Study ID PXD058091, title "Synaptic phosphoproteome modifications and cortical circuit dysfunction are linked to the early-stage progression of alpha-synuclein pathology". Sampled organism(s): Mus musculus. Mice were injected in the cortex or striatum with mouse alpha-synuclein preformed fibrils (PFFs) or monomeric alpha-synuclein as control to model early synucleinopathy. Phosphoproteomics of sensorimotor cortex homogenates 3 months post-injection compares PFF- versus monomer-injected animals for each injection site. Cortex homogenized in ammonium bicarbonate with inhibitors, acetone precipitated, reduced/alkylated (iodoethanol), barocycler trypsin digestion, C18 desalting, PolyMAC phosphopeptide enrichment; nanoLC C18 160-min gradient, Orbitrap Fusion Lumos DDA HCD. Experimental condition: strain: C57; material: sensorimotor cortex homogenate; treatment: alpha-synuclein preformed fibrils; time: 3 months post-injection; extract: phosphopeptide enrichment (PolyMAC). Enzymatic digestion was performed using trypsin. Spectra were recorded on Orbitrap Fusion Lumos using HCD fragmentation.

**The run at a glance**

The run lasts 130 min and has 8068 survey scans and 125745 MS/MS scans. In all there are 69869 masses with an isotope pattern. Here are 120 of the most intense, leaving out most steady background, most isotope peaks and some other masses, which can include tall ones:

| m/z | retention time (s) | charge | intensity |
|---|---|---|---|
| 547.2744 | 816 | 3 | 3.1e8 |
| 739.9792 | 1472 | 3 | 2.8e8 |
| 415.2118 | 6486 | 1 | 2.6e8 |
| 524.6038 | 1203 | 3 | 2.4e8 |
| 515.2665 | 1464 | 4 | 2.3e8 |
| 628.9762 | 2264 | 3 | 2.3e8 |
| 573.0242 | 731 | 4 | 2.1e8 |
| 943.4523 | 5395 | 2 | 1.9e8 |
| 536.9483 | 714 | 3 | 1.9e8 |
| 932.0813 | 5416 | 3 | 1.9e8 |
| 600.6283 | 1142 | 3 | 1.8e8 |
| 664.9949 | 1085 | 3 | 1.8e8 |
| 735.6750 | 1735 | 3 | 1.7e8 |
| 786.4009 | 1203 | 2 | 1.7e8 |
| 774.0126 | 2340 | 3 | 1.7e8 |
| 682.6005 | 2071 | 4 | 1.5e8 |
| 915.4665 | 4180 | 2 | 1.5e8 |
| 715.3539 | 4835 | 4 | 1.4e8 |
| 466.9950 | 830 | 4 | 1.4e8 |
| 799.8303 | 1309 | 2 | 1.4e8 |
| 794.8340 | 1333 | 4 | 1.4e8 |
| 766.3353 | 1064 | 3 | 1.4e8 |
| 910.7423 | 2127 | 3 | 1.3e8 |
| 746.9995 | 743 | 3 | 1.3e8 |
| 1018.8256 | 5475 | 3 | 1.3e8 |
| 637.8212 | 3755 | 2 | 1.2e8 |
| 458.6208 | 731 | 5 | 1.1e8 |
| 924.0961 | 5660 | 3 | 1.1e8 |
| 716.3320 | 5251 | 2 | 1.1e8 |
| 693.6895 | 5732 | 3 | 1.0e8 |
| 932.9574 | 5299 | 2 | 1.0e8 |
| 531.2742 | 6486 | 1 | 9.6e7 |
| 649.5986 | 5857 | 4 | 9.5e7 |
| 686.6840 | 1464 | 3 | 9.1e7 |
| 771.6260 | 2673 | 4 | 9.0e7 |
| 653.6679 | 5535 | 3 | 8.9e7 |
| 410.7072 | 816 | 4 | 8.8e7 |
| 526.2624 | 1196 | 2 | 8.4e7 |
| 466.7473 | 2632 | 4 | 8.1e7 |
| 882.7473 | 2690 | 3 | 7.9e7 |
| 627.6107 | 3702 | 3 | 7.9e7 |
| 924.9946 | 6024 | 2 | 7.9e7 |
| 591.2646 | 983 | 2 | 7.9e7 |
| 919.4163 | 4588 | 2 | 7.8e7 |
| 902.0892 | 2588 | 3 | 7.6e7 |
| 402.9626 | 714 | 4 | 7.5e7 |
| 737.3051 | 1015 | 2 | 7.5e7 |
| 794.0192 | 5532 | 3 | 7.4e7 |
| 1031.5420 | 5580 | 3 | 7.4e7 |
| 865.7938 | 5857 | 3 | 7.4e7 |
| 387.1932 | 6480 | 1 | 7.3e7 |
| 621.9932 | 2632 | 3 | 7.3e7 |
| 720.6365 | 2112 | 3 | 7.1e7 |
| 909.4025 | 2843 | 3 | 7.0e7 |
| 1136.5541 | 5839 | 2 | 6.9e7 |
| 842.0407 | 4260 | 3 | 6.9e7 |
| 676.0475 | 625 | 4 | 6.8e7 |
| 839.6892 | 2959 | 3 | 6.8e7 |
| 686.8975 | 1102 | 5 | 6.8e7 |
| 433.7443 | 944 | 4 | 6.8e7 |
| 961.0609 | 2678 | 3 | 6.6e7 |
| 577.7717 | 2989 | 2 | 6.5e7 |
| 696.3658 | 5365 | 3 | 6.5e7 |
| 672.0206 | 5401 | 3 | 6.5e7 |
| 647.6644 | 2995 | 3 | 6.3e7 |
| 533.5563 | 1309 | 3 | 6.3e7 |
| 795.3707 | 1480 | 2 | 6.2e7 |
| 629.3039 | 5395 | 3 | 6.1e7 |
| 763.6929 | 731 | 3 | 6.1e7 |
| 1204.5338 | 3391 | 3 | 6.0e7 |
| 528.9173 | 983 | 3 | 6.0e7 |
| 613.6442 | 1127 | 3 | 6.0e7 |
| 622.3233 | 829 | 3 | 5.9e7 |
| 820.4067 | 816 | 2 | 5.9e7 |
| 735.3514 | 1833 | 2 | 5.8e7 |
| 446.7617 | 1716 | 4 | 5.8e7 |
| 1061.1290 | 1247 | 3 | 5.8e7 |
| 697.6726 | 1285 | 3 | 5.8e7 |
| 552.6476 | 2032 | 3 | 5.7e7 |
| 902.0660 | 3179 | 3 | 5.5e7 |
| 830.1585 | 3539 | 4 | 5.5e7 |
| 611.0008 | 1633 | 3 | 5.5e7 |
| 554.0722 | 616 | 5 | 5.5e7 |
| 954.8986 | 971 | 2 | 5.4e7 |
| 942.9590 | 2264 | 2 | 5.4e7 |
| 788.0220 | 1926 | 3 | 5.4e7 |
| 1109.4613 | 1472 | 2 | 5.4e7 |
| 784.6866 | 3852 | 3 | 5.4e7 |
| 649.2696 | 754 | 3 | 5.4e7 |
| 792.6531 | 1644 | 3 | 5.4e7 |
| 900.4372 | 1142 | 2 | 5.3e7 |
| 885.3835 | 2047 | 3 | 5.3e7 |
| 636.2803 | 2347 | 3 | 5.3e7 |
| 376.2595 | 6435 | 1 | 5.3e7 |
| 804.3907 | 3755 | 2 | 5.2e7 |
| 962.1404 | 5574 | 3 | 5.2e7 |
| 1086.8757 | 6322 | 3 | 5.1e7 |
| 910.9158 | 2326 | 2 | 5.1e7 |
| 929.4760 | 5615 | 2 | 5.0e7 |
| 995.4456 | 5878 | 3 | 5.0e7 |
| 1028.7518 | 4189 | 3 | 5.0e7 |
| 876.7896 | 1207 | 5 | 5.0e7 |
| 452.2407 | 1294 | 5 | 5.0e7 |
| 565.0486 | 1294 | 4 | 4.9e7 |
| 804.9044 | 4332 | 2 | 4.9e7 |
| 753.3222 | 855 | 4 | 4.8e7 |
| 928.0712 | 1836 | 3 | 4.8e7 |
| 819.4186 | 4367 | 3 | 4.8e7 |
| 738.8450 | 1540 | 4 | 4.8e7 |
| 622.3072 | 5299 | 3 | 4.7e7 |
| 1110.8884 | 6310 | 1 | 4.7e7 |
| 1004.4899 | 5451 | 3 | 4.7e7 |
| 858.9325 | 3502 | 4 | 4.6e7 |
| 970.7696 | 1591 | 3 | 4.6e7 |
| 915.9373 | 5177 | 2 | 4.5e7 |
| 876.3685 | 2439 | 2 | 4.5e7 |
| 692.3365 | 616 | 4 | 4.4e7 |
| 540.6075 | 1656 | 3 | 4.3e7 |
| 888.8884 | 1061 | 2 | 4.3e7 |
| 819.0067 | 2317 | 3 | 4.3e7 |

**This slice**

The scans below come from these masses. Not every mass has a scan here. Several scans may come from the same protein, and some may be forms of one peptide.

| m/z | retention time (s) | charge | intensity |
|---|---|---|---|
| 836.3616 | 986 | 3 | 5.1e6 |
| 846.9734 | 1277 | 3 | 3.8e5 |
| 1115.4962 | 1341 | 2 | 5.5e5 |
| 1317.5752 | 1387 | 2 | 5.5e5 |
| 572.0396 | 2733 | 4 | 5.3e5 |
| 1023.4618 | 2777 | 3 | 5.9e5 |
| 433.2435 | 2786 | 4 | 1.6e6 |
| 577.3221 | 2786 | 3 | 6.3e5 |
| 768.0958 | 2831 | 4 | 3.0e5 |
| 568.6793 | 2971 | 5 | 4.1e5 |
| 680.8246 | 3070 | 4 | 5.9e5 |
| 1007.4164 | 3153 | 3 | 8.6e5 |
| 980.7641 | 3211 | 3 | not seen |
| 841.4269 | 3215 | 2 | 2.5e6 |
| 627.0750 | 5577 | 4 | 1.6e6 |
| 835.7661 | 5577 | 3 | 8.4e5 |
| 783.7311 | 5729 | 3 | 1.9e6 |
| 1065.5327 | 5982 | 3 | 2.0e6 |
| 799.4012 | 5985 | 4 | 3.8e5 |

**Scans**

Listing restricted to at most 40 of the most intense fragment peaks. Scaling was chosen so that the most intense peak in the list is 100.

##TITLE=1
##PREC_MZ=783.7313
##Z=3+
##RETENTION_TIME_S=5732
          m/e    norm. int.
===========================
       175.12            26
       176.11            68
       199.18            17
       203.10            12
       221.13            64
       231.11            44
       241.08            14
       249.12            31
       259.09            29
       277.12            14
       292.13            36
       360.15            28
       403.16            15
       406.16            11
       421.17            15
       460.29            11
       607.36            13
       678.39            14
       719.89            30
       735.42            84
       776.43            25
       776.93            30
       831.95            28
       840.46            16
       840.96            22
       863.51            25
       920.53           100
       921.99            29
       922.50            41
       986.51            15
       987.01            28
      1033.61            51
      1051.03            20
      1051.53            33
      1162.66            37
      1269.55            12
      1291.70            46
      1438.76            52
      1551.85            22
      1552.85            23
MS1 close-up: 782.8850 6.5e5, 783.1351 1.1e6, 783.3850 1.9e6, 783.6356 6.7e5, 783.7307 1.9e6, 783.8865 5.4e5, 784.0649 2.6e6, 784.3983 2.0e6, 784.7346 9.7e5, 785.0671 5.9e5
First choice: FTEEYQLFEELGKGAFSVVR
P(correct): 99%
Also possible: none
Protein: Calcium/calmodulin-dependent protein kinase type II subunit alpha (Camk2a, P11798)
Labelled peaks:
175.12  y1
460.29  y4
607.36  y5
678.39  y6
735.42  y7
863.51  y8
920.53  y9
1033.61  y10
1162.66  y11
1291.70  y12
1438.76  y13
719.89  y13 2+
1551.85  y14
776.43  y14 2+
840.46  y15 2+
921.99  y16 2+
986.51  y17 2+
1051.03  y18 2+
249.12  b2
831.95  y15-NH3 2+
231.11  b2-H2O
221.13  a2
241.08  internal EE-H2O
259.09  internal EE
277.12  internal FE
292.13  internal YQ
403.16  internal EYQ-H2O
406.16  internal FEE
421.17  internal EYQ
776.93  y14 2+ iso1
840.96  y15 2+ iso1
987.01  y17 2+ iso1
1051.53  y18 2+ iso1
1552.85  y14 iso1

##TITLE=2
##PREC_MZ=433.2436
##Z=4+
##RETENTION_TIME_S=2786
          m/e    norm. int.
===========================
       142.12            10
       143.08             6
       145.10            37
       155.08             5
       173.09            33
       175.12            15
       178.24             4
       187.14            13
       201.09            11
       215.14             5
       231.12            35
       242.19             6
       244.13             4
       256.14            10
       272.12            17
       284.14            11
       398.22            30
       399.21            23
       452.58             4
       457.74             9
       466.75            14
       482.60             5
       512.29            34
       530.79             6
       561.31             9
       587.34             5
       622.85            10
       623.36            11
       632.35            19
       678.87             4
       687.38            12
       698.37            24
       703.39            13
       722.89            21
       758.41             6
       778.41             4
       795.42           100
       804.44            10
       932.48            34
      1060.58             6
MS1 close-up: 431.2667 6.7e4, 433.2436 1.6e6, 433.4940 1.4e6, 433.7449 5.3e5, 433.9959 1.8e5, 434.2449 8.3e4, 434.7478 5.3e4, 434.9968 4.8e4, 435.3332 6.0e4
First choice: ITAAEALKHPWISHR
P(correct): 99%
Also possible: none
Protein: Calcium/calmodulin-dependent protein kinase type II subunit alpha (Camk2a, P11798)
Labelled peaks:
175.12  y1
399.21  y3
512.29  y4
698.37  y5
795.42  y6
398.22  y6 2+
932.48  y7
466.75  y7 2+
1060.58  y8
530.79  y8 2+
587.34  y9 2+
622.85  y10 2+
687.38  y11 2+
722.89  y12 2+
758.41  y13 2+
215.14  b2
457.74  y7-H2O 2+
678.87  y11-NH3 2+
187.14  a2
143.08  internal AA
145.10  internal TA-CO
155.08  internal TA-H2O
173.09  internal TA
201.09  internal AE
242.19  internal LK
244.13  internal TAA
256.14  internal PW-CO
272.12  internal AAE
284.14  internal PW
623.36  y10 2+ iso1

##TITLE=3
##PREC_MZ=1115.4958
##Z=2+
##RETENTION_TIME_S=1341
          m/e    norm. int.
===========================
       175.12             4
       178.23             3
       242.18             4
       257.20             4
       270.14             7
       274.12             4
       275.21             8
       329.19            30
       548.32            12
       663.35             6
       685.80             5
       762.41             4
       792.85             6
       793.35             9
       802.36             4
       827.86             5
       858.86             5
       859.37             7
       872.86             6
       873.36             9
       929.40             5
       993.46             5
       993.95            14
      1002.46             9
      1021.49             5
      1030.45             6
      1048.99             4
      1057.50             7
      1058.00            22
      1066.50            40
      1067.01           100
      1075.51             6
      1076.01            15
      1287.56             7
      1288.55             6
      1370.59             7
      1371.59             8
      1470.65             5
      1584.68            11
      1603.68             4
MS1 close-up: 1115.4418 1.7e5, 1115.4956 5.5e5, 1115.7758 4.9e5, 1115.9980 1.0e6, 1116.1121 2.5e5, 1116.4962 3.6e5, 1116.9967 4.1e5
First choice: STVASC(cam)MHRQET(ph)VDC(cam)LKK
P(correct): 80%
Also possible: S(ph)TVASC(cam)MHRQETVDC(cam)LKK, probability 5%
The site of the modification is ambiguous.
Protein: Calcium/calmodulin-dependent protein kinase type II subunit alpha (Camk2a, P11798)
Labelled peaks, taking the likeliest candidate:
275.21  y2
548.32  y4
663.35  y5
762.41  y6
1030.45  b9
1287.56  b11
257.20  y2-H2O
270.14  b3-H2O
1370.59  b12-H3PO4
685.80  b12-H3PO4 2+
1584.68  b14-H3PO4
792.85  b14-H3PO4 2+
872.86  b15-H3PO4 2+
929.40  b16-H3PO4 2+
993.46  b17-H3PO4 2+
1002.46  a9
1066.50  precursor-H3PO4 2+
793.35  b14-H3PO4 2+ iso1
873.36  b15-H3PO4 2+ iso1
1067.01  precursor-H3PO4 2+ iso1
1371.59  b12-H3PO4 iso1

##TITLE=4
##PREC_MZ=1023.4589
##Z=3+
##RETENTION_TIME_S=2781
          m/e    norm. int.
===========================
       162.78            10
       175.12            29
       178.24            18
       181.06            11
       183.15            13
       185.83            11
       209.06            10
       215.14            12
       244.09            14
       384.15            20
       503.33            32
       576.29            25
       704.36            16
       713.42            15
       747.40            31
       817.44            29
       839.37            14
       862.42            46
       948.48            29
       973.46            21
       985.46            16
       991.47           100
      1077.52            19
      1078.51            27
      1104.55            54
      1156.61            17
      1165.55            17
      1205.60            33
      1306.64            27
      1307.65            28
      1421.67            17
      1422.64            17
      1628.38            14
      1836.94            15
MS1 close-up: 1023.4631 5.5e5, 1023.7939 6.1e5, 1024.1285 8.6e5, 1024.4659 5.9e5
First choice: KSSSSVQLMESSES(ph)TNTTIEDEDTKVR
P(correct): 35%
Also possible: KSSSSVQLMESS(ph)ESTNTTIEDEDTKVR, probability 30%; KSSSSVQLMES(ph)SESTNTTIEDEDTKVR, probability 25%; KSSSSVQLMESSEST(ph)NTTIEDEDTKVR, probability 10%
The site of the modification is ambiguous.
Protein: a variant or close relative of Calcium/calmodulin-dependent protein kinase type II subunit alpha (Camk2a, P11798)
Labelled peaks, taking the likeliest candidate:
175.12  y1
503.33  y4
747.40  y6
862.42  y7
991.47  y8
1104.55  y9
1205.60  y10
1306.64  y11
576.29  b6
704.36  b7
817.44  b8
948.48  b9
1077.52  b10
973.46  y8-H2O
215.14  internal TI
1307.65  y11 iso1

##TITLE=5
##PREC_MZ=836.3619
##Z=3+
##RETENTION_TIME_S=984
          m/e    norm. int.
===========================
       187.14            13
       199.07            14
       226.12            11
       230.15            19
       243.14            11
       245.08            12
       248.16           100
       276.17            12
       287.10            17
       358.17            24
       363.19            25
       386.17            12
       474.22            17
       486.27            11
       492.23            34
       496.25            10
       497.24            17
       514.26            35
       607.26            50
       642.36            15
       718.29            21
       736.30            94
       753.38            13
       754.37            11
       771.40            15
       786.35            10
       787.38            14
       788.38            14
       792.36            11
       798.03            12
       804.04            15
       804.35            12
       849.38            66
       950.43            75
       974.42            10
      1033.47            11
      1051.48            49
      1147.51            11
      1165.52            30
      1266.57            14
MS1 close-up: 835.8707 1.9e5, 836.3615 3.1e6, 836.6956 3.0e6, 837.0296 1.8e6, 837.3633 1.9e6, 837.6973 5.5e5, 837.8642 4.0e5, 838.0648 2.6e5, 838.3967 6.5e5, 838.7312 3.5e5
First choice: KNDGVKES(ph)SESTNTTIEDEDTK
P(correct): 40%
Also possible: KNDGVKESS(ph)ESTNTTIEDEDTK, probability 30%; KNDGVKESSES(ph)TNTTIEDEDTK, probability 25%
The site of the modification is ambiguous.
Protein: Calcium/calmodulin-dependent protein kinase type II subunit alpha (Camk2a, P11798)
Labelled peaks, taking the likeliest candidate:
248.16  y2
363.19  y3
492.23  y4
607.26  y5
736.30  y6
849.38  y7
950.43  y8
1051.48  y9
1165.52  y10
1266.57  y11
243.14  b2
358.17  b3
514.26  b5
642.36  b6
771.40  b7
230.15  y2-H2O
474.22  y4-H2O
718.29  y6-H2O
1033.47  y9-H2O
1147.51  y10-H2O
226.12  b2-NH3
496.25  b5-H2O
497.24  b5-NH3
753.38  b7-H2O
754.37  b7-NH3
486.27  a5
245.08  internal ED
287.10  internal NDG
386.17  internal NDGV

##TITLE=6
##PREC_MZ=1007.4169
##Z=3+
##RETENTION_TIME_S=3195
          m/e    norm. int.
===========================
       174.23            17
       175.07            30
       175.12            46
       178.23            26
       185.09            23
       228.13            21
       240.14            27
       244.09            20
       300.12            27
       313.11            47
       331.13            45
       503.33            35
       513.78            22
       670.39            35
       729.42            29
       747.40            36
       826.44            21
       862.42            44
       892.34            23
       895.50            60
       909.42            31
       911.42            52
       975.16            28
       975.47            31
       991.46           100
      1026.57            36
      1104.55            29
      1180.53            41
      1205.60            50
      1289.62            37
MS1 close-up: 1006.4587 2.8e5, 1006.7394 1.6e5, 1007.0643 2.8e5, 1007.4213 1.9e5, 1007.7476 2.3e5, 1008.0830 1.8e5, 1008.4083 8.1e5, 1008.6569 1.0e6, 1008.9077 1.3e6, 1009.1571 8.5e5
First choice: SSSSVQLMES(ph)S(ph)ESTNTTIEDEDTKVR
P(correct): 10%
Also possible: SSSSVQLMES(ph)SES(ph)TNTTIEDEDTKVR, probability 10%; SSSSVQLMESS(ph)ES(ph)TNTTIEDEDTKVR, probability 10%; SSS(ph)SVQLMES(ph)SESTNTTIEDEDTKVR, probability 5%
The site of the modification is ambiguous.
Protein: a variant or close relative of Calcium/calmodulin-dependent protein kinase type II subunit alpha (Camk2a, P11798), if the peptide is right
Labelled peaks, taking the likeliest candidate:
175.12  y1
503.33  y4
747.40  y6
862.42  y7
991.46  y8
1104.55  y9
1205.60  y10
175.07  b2
1289.62  y11-NH3
244.09  b3-H2O
331.13  b4-H2O
228.13  internal VQ

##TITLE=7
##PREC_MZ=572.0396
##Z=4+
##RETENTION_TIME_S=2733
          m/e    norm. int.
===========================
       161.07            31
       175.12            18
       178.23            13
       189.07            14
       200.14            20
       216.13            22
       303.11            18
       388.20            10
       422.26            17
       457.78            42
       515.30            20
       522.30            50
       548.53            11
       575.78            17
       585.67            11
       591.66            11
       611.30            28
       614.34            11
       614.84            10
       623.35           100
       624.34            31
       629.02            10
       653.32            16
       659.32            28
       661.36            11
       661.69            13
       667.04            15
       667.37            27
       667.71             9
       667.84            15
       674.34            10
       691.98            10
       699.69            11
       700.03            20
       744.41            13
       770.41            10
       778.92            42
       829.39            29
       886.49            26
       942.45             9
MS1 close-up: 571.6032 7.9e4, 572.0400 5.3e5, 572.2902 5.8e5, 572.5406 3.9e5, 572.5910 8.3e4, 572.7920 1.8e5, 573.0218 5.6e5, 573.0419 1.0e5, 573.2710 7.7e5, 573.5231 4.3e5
First choice: GMNISKS(ph)EITTEASLKPSRR
P(correct): 90%
Also possible: GMNIS(ph)KSEITTEASLKPSRR, probability 5%
The site of the modification is ambiguous.
Protein: Anoctamin-3 (Ano3, A2AHL1)
Labelled peaks, taking the likeliest candidate:
175.12  y1
515.30  y4
422.26  y7 2+
457.78  y8 2+
522.30  y9 2+
623.35  y11 2+
744.41  y13 2+
699.69  y18 3+
189.07  b2
303.11  b3
614.34  y11-H2O 2+
614.84  y11-NH3 2+
778.92  y14-H3PO4 2+
886.49  y16-H3PO4 2+
829.39  b8-H3PO4
161.07  a2
216.13  internal SK
700.03  y18 3+ iso1

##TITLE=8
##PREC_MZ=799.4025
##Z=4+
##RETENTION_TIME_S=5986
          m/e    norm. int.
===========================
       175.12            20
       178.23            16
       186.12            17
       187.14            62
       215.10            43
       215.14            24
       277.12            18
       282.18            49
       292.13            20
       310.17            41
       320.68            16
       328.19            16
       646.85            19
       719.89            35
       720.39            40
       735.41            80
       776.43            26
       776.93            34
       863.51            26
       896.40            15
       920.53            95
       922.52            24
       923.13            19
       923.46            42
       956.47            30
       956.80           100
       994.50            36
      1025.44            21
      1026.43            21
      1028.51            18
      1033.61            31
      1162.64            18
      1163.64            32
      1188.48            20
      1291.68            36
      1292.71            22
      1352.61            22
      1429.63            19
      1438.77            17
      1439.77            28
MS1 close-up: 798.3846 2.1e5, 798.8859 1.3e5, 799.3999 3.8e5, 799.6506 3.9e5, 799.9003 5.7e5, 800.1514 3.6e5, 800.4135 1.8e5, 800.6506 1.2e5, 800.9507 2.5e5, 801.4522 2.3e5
Compared with scan 1, this peptide measures about 845.41 Da heavier. Recurring here: scan 1's y8, y9, y10, y11, y12, y13, y13 2+ and y14 2+.
First choice: (ac)-ATITC(cam)TRFTEEYQLFEELGKGAFSVVR
P(correct): 90%
Also possible: none
Protein: Calcium/calmodulin-dependent protein kinase type II subunit alpha (Camk2a, P11798)
Labelled peaks:
175.12  y1
735.41  y7
863.51  y8
920.53  y9
1033.61  y10
1162.64  y11
1291.68  y12
1438.77  y13
719.89  y13 2+
776.43  y14 2+
956.47  y24 3+
215.10  b2
328.19  b3
1352.61  b11
310.17  b3-H2O
186.12  internal GK
187.14  internal TI-CO
215.14  internal TI
277.12  internal FE
292.13  internal YQ
720.39  y13 2+ iso1
776.93  y14 2+ iso1
1439.77  y13 iso1

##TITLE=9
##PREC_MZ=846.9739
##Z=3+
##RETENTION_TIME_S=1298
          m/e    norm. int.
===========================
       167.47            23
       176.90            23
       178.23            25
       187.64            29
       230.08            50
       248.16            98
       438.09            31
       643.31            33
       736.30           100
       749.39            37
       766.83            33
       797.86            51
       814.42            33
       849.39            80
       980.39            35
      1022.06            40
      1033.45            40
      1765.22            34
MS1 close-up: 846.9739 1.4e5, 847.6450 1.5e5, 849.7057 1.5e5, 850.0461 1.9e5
First choice: NDGVKES(ph)S(ph)ES(ph)TNTTIEDEDTK
P(correct): 15%
Also possible: NDGVKESS(ph)ES(ph)T(ph)NTTIEDEDTK, probability 15%; NDGVKES(ph)SES(ph)T(ph)NTTIEDEDTK, probability 10%; NDGVKES(ph)S(ph)EST(ph)NTTIEDEDTK, probability 10%
The site of the modification is ambiguous.
Protein: Calcium/calmodulin-dependent protein kinase type II subunit alpha (Camk2a, P11798), if the peptide is right
Labelled peaks, taking the likeliest candidate:
248.16  y2
736.30  y6
849.39  y7
230.08  b2
643.31  b6
1033.45  y9-H2O

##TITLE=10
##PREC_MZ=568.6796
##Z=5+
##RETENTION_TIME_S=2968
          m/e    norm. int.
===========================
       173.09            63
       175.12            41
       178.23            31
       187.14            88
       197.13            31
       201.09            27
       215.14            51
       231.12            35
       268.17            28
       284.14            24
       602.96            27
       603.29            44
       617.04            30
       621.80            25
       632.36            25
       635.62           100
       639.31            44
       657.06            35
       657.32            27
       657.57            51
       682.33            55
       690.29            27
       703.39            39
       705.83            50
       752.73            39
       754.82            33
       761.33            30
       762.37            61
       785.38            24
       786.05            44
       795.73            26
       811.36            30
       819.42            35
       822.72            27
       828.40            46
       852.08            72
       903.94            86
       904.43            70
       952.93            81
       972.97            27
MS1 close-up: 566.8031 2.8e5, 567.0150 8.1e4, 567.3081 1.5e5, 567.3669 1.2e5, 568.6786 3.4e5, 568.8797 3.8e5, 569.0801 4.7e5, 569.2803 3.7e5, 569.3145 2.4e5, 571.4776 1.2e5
First choice: ITAAEALKHPWISHRS(ph)TVASC(cam)MHR
P(correct): 45%
Also possible: ITAAEALKHPWISHRST(ph)VASC(cam)MHR, probability 25%; ITAAEALKHPWIS(ph)HRSTVASC(cam)MHR, probability 20%
The site of the modification is ambiguous.
Protein: Calcium/calmodulin-dependent protein kinase type II subunit alpha (Camk2a, P11798)
Labelled peaks, taking the likeliest candidate:
175.12  y1
690.29  y5
761.33  y6
754.82  y12 2+
811.36  y13 2+
952.93  y15 2+
635.62  y15 3+
785.38  y19 3+
828.40  y20 3+
852.08  y21 3+
215.14  b2
705.83  y12-H3PO4 2+
762.37  y13-H3PO4 2+
903.94  y15-H3PO4 2+
197.13  b2-H2O
268.17  b3-H2O
187.14  a2
173.09  internal TA
201.09  internal AE
284.14  internal PW

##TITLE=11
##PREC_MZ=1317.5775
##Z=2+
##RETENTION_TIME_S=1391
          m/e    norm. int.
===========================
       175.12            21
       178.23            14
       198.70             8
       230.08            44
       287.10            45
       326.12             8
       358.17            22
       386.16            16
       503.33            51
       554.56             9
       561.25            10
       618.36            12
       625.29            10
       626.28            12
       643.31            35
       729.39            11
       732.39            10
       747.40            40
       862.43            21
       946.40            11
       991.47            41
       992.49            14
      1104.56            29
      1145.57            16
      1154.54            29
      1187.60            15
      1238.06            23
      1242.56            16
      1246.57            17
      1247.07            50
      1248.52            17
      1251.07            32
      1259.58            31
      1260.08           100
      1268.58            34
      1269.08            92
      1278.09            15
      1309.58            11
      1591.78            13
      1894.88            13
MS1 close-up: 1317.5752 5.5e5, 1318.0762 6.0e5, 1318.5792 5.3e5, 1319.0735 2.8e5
First choice: NDGVKESSESTNTT(ph)IEDEDTKVR
P(correct): 50%
Also possible: NDGVKESSES(ph)TNTTIEDEDTKVR, probability 15%; NDGVKESSESTNT(ph)TIEDEDTKVR, probability 15%; NDGVKESSEST(ph)NTTIEDEDTKVR, probability 10%
The site of the modification is ambiguous.
Protein: Calcium/calmodulin-dependent protein kinase type II subunit alpha (Camk2a, P11798)
Labelled peaks, taking the likeliest candidate:
175.12  y1
503.33  y4
618.36  y5
747.40  y6
862.43  y7
991.47  y8
1104.56  y9
230.08  b2
287.10  b3
386.16  b4
643.31  b6
946.40  b9
1248.52  b12
729.39  y6-H2O
1187.60  y10-H3PO4
625.29  b6-H2O
626.28  b6-NH3
358.17  a4
1268.58  precursor-H3PO4 2+
1269.08  precursor-H3PO4 2+ iso1

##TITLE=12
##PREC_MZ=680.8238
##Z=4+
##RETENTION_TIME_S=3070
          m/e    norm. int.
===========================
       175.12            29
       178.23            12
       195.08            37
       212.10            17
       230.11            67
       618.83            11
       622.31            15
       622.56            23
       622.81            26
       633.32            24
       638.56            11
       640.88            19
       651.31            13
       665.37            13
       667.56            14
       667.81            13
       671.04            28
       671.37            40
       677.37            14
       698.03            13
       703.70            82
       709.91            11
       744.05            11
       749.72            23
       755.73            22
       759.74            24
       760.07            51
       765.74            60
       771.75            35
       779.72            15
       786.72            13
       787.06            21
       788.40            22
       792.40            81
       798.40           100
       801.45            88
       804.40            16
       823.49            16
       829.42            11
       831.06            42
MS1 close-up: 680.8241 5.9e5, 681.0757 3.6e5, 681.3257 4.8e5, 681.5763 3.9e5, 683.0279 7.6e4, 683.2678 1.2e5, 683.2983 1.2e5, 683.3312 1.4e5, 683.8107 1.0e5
First choice: TQGASS(ph)PRSS(ph)PSHTISRPIPMPIR
P(correct): 40%
Also possible: TQGAS(ph)SPRSS(ph)PSHTISRPIPMPIR, probability 15%; TQGAS(ph)S(ph)PRSSPSHTISRPIPMPIR, probability 15%; TQGASS(ph)PRS(ph)SPSHTISRPIPMPIR, probability 5%
The site of the modification is ambiguous.
Protein: Dystrobrevin alpha (Dtna, Q9D2N4), if the peptide is right
Labelled peaks, taking the likeliest candidate:
175.12  y1
823.49  y7
640.88  y11 2+
801.45  y14 2+
703.70  y18 3+
831.06  y22 3+
230.11  b2
212.10  b2-H2O

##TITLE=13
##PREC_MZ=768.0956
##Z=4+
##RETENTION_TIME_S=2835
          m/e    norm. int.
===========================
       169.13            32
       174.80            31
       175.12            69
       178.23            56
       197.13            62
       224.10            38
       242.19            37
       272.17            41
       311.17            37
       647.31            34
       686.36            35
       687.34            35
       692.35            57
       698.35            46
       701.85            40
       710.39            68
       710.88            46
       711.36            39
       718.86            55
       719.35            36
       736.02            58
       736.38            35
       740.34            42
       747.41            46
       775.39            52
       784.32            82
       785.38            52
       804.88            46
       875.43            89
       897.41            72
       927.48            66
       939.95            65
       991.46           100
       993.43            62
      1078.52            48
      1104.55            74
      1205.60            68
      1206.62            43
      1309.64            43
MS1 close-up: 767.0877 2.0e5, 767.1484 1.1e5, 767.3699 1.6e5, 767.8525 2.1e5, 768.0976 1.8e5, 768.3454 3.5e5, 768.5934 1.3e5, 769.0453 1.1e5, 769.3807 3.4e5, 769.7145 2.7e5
First choice: KSSSS(ph)VQLMESSESTNTTIEDEDTKVR as its M+1 isotope
P(correct): 25%
Also possible: KS(ph)SSSVQLMESSESTNTTIEDEDTKVR as its M+1 isotope, probability 25%; KSSS(ph)SVQLMESSESTNTTIEDEDTKVR as its M+1 isotope, probability 20%; KSS(ph)SSVQLMESSESTNTTIEDEDTKVR as its M+1 isotope, probability 15%
The site of the modification is ambiguous.
Protein: a variant or close relative of Calcium/calmodulin-dependent protein kinase type II subunit alpha (Camk2a, P11798)
Labelled peaks, taking the likeliest candidate:
175.12  y1
747.41  y6
991.46  y8
1104.55  y9
1205.60  y10
804.88  y14 2+
784.32  b7
897.41  b8
701.85  y12-H2O 2+

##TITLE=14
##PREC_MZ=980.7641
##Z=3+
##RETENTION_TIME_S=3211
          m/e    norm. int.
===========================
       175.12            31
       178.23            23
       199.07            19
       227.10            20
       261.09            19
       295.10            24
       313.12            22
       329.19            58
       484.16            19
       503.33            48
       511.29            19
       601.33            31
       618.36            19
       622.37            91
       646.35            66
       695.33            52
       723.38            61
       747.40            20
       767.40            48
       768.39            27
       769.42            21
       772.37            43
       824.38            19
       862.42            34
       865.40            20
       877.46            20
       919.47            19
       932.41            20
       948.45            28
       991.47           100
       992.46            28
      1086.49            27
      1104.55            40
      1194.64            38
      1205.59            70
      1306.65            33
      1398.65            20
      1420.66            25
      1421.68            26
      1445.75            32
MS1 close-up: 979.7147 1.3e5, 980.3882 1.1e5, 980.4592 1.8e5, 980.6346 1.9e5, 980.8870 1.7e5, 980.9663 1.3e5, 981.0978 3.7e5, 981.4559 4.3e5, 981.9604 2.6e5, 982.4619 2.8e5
First choice: SSSS(ph)VQLMESSESTNTTIEDEDTKVR
P(correct): 30%
Also possible: SSS(ph)SVQLMESSESTNTTIEDEDTKVR, probability 20%; SS(ph)SSVQLMESSESTNTTIEDEDTKVR, probability 20%; S(ph)SSSVQLMESSESTNTTIEDEDTKVR, probability 15%
The site of the modification is ambiguous.
Protein: a variant or close relative of Calcium/calmodulin-dependent protein kinase type II subunit alpha (Camk2a, P11798)
Labelled peaks, taking the likeliest candidate:
175.12  y1
503.33  y4
618.36  y5
747.40  y6
862.42  y7
991.47  y8
1104.55  y9
1205.59  y10
1306.65  y11
1420.66  y12
1086.49  y19 2+
601.33  y5-NH3
1421.68  y12 iso1

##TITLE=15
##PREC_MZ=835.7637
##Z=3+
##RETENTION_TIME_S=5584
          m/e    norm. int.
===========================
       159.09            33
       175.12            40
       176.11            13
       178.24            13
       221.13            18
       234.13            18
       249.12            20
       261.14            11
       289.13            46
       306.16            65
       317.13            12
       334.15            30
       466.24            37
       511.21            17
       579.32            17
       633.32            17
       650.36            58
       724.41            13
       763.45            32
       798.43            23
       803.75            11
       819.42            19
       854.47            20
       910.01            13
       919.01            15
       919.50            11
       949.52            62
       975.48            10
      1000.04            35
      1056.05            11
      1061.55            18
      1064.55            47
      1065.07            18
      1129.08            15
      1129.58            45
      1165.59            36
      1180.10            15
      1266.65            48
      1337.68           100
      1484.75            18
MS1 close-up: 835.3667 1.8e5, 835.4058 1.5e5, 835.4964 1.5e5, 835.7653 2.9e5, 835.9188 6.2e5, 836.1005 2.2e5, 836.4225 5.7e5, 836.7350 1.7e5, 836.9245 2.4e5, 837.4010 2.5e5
Relative to scan 1, this peptide measures about 156.10 Da heavier. Recurring here: scan 1's b2 and y1. Moved by the same mass, divided by the ion's charge: scan 1's y5 to 763.45 (y6 here), y14 2+ to 854.47 (y15 2+ here), y16 2+ to 1000.04 (y17 2+ here), y17 2+ to 1064.55 (y18 2+ here), y18 2+ to 1129.08 (y19 2+ here).
First choice: FTEEYQLFEELGKGAFSVVRR
P(correct): 90%
Also possible: none
Protein: Calcium/calmodulin-dependent protein kinase type II subunit alpha (Camk2a, P11798)
Labelled peaks:
175.12  y1
763.45  y6
724.41  y13 2+
854.47  y15 2+
1000.04  y17 2+
1064.55  y18 2+
1129.08  y19 2+
249.12  b2
910.01  y16-NH3 2+
1056.05  y18-NH3 2+
221.13  a2
Further peaks fit a co-eluting peptide: WFATTDWIAIYQR (2+), giving b2 334.15, y3 466.24, y4 579.32, y5 650.36, y7 949.52, y9 1165.59, y10 1266.65, y11 1337.68, y12 1484.75

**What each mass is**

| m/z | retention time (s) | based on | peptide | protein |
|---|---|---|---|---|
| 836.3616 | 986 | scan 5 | KNDGVKES(ph)SESTNTTIEDEDTK (site uncertain) | Camk2a |
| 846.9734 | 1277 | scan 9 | NDGVKES(ph)S(ph)ES(ph)TNTTIEDEDTK (only a guess) | Camk2a, if the peptide is right |
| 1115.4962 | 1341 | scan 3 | STVASC(cam)MHRQET(ph)VDC(cam)LKK (site uncertain) | Camk2a |
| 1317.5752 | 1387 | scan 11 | NDGVKESSESTNTT(ph)IEDEDTKVR (site uncertain) | Camk2a |
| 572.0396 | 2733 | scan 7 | GMNISKS(ph)EITTEASLKPSRR (site uncertain) | Ano3 |
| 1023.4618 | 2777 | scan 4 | KSSSSVQLMESSES(ph)TNTTIEDEDTKVR (site uncertain) | a variant or close relative of Camk2a |
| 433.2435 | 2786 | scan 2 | ITAAEALKHPWISHR | Camk2a |
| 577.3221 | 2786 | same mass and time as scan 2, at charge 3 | ITAAEALKHPWISHR | Camk2a |
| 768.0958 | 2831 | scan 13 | KSSSS(ph)VQLMESSESTNTTIEDEDTKVR as its M+1 isotope (site uncertain) | a variant or close relative of Camk2a |
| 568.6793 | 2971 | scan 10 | ITAAEALKHPWISHRS(ph)TVASC(cam)MHR (site uncertain) | Camk2a |
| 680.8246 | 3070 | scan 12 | TQGASS(ph)PRSS(ph)PSHTISRPIPMPIR (only a guess) | Dtna, if the peptide is right |
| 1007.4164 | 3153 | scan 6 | SSSSVQLMES(ph)S(ph)ESTNTTIEDEDTKVR (only a guess) | a variant or close relative of Camk2a, if the peptide is right |
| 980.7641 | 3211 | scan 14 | SSSS(ph)VQLMESSESTNTTIEDEDTKVR (site uncertain) | a variant or close relative of Camk2a |
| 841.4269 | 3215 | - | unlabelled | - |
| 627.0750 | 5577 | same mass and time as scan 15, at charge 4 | FTEEYQLFEELGKGAFSVVRR | Camk2a |
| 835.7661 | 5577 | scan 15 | FTEEYQLFEELGKGAFSVVRR | Camk2a |
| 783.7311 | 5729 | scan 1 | FTEEYQLFEELGKGAFSVVR | Camk2a |
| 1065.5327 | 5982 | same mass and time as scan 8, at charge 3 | (ac)-ATITC(cam)TRFTEEYQLFEELGKGAFSVVR | Camk2a |
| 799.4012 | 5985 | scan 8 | (ac)-ATITC(cam)TRFTEEYQLFEELGKGAFSVVR | Camk2a |

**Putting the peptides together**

- Scans 1, 2, 3, 4, 5, 8, 10, 11, 13, 14 and 15: 10 peptides of Calcium/calmodulin-dependent protein kinase type II subunit alpha (Camk2a, P11798) or of its close relatives. Scans 6 and 9 may belong here too.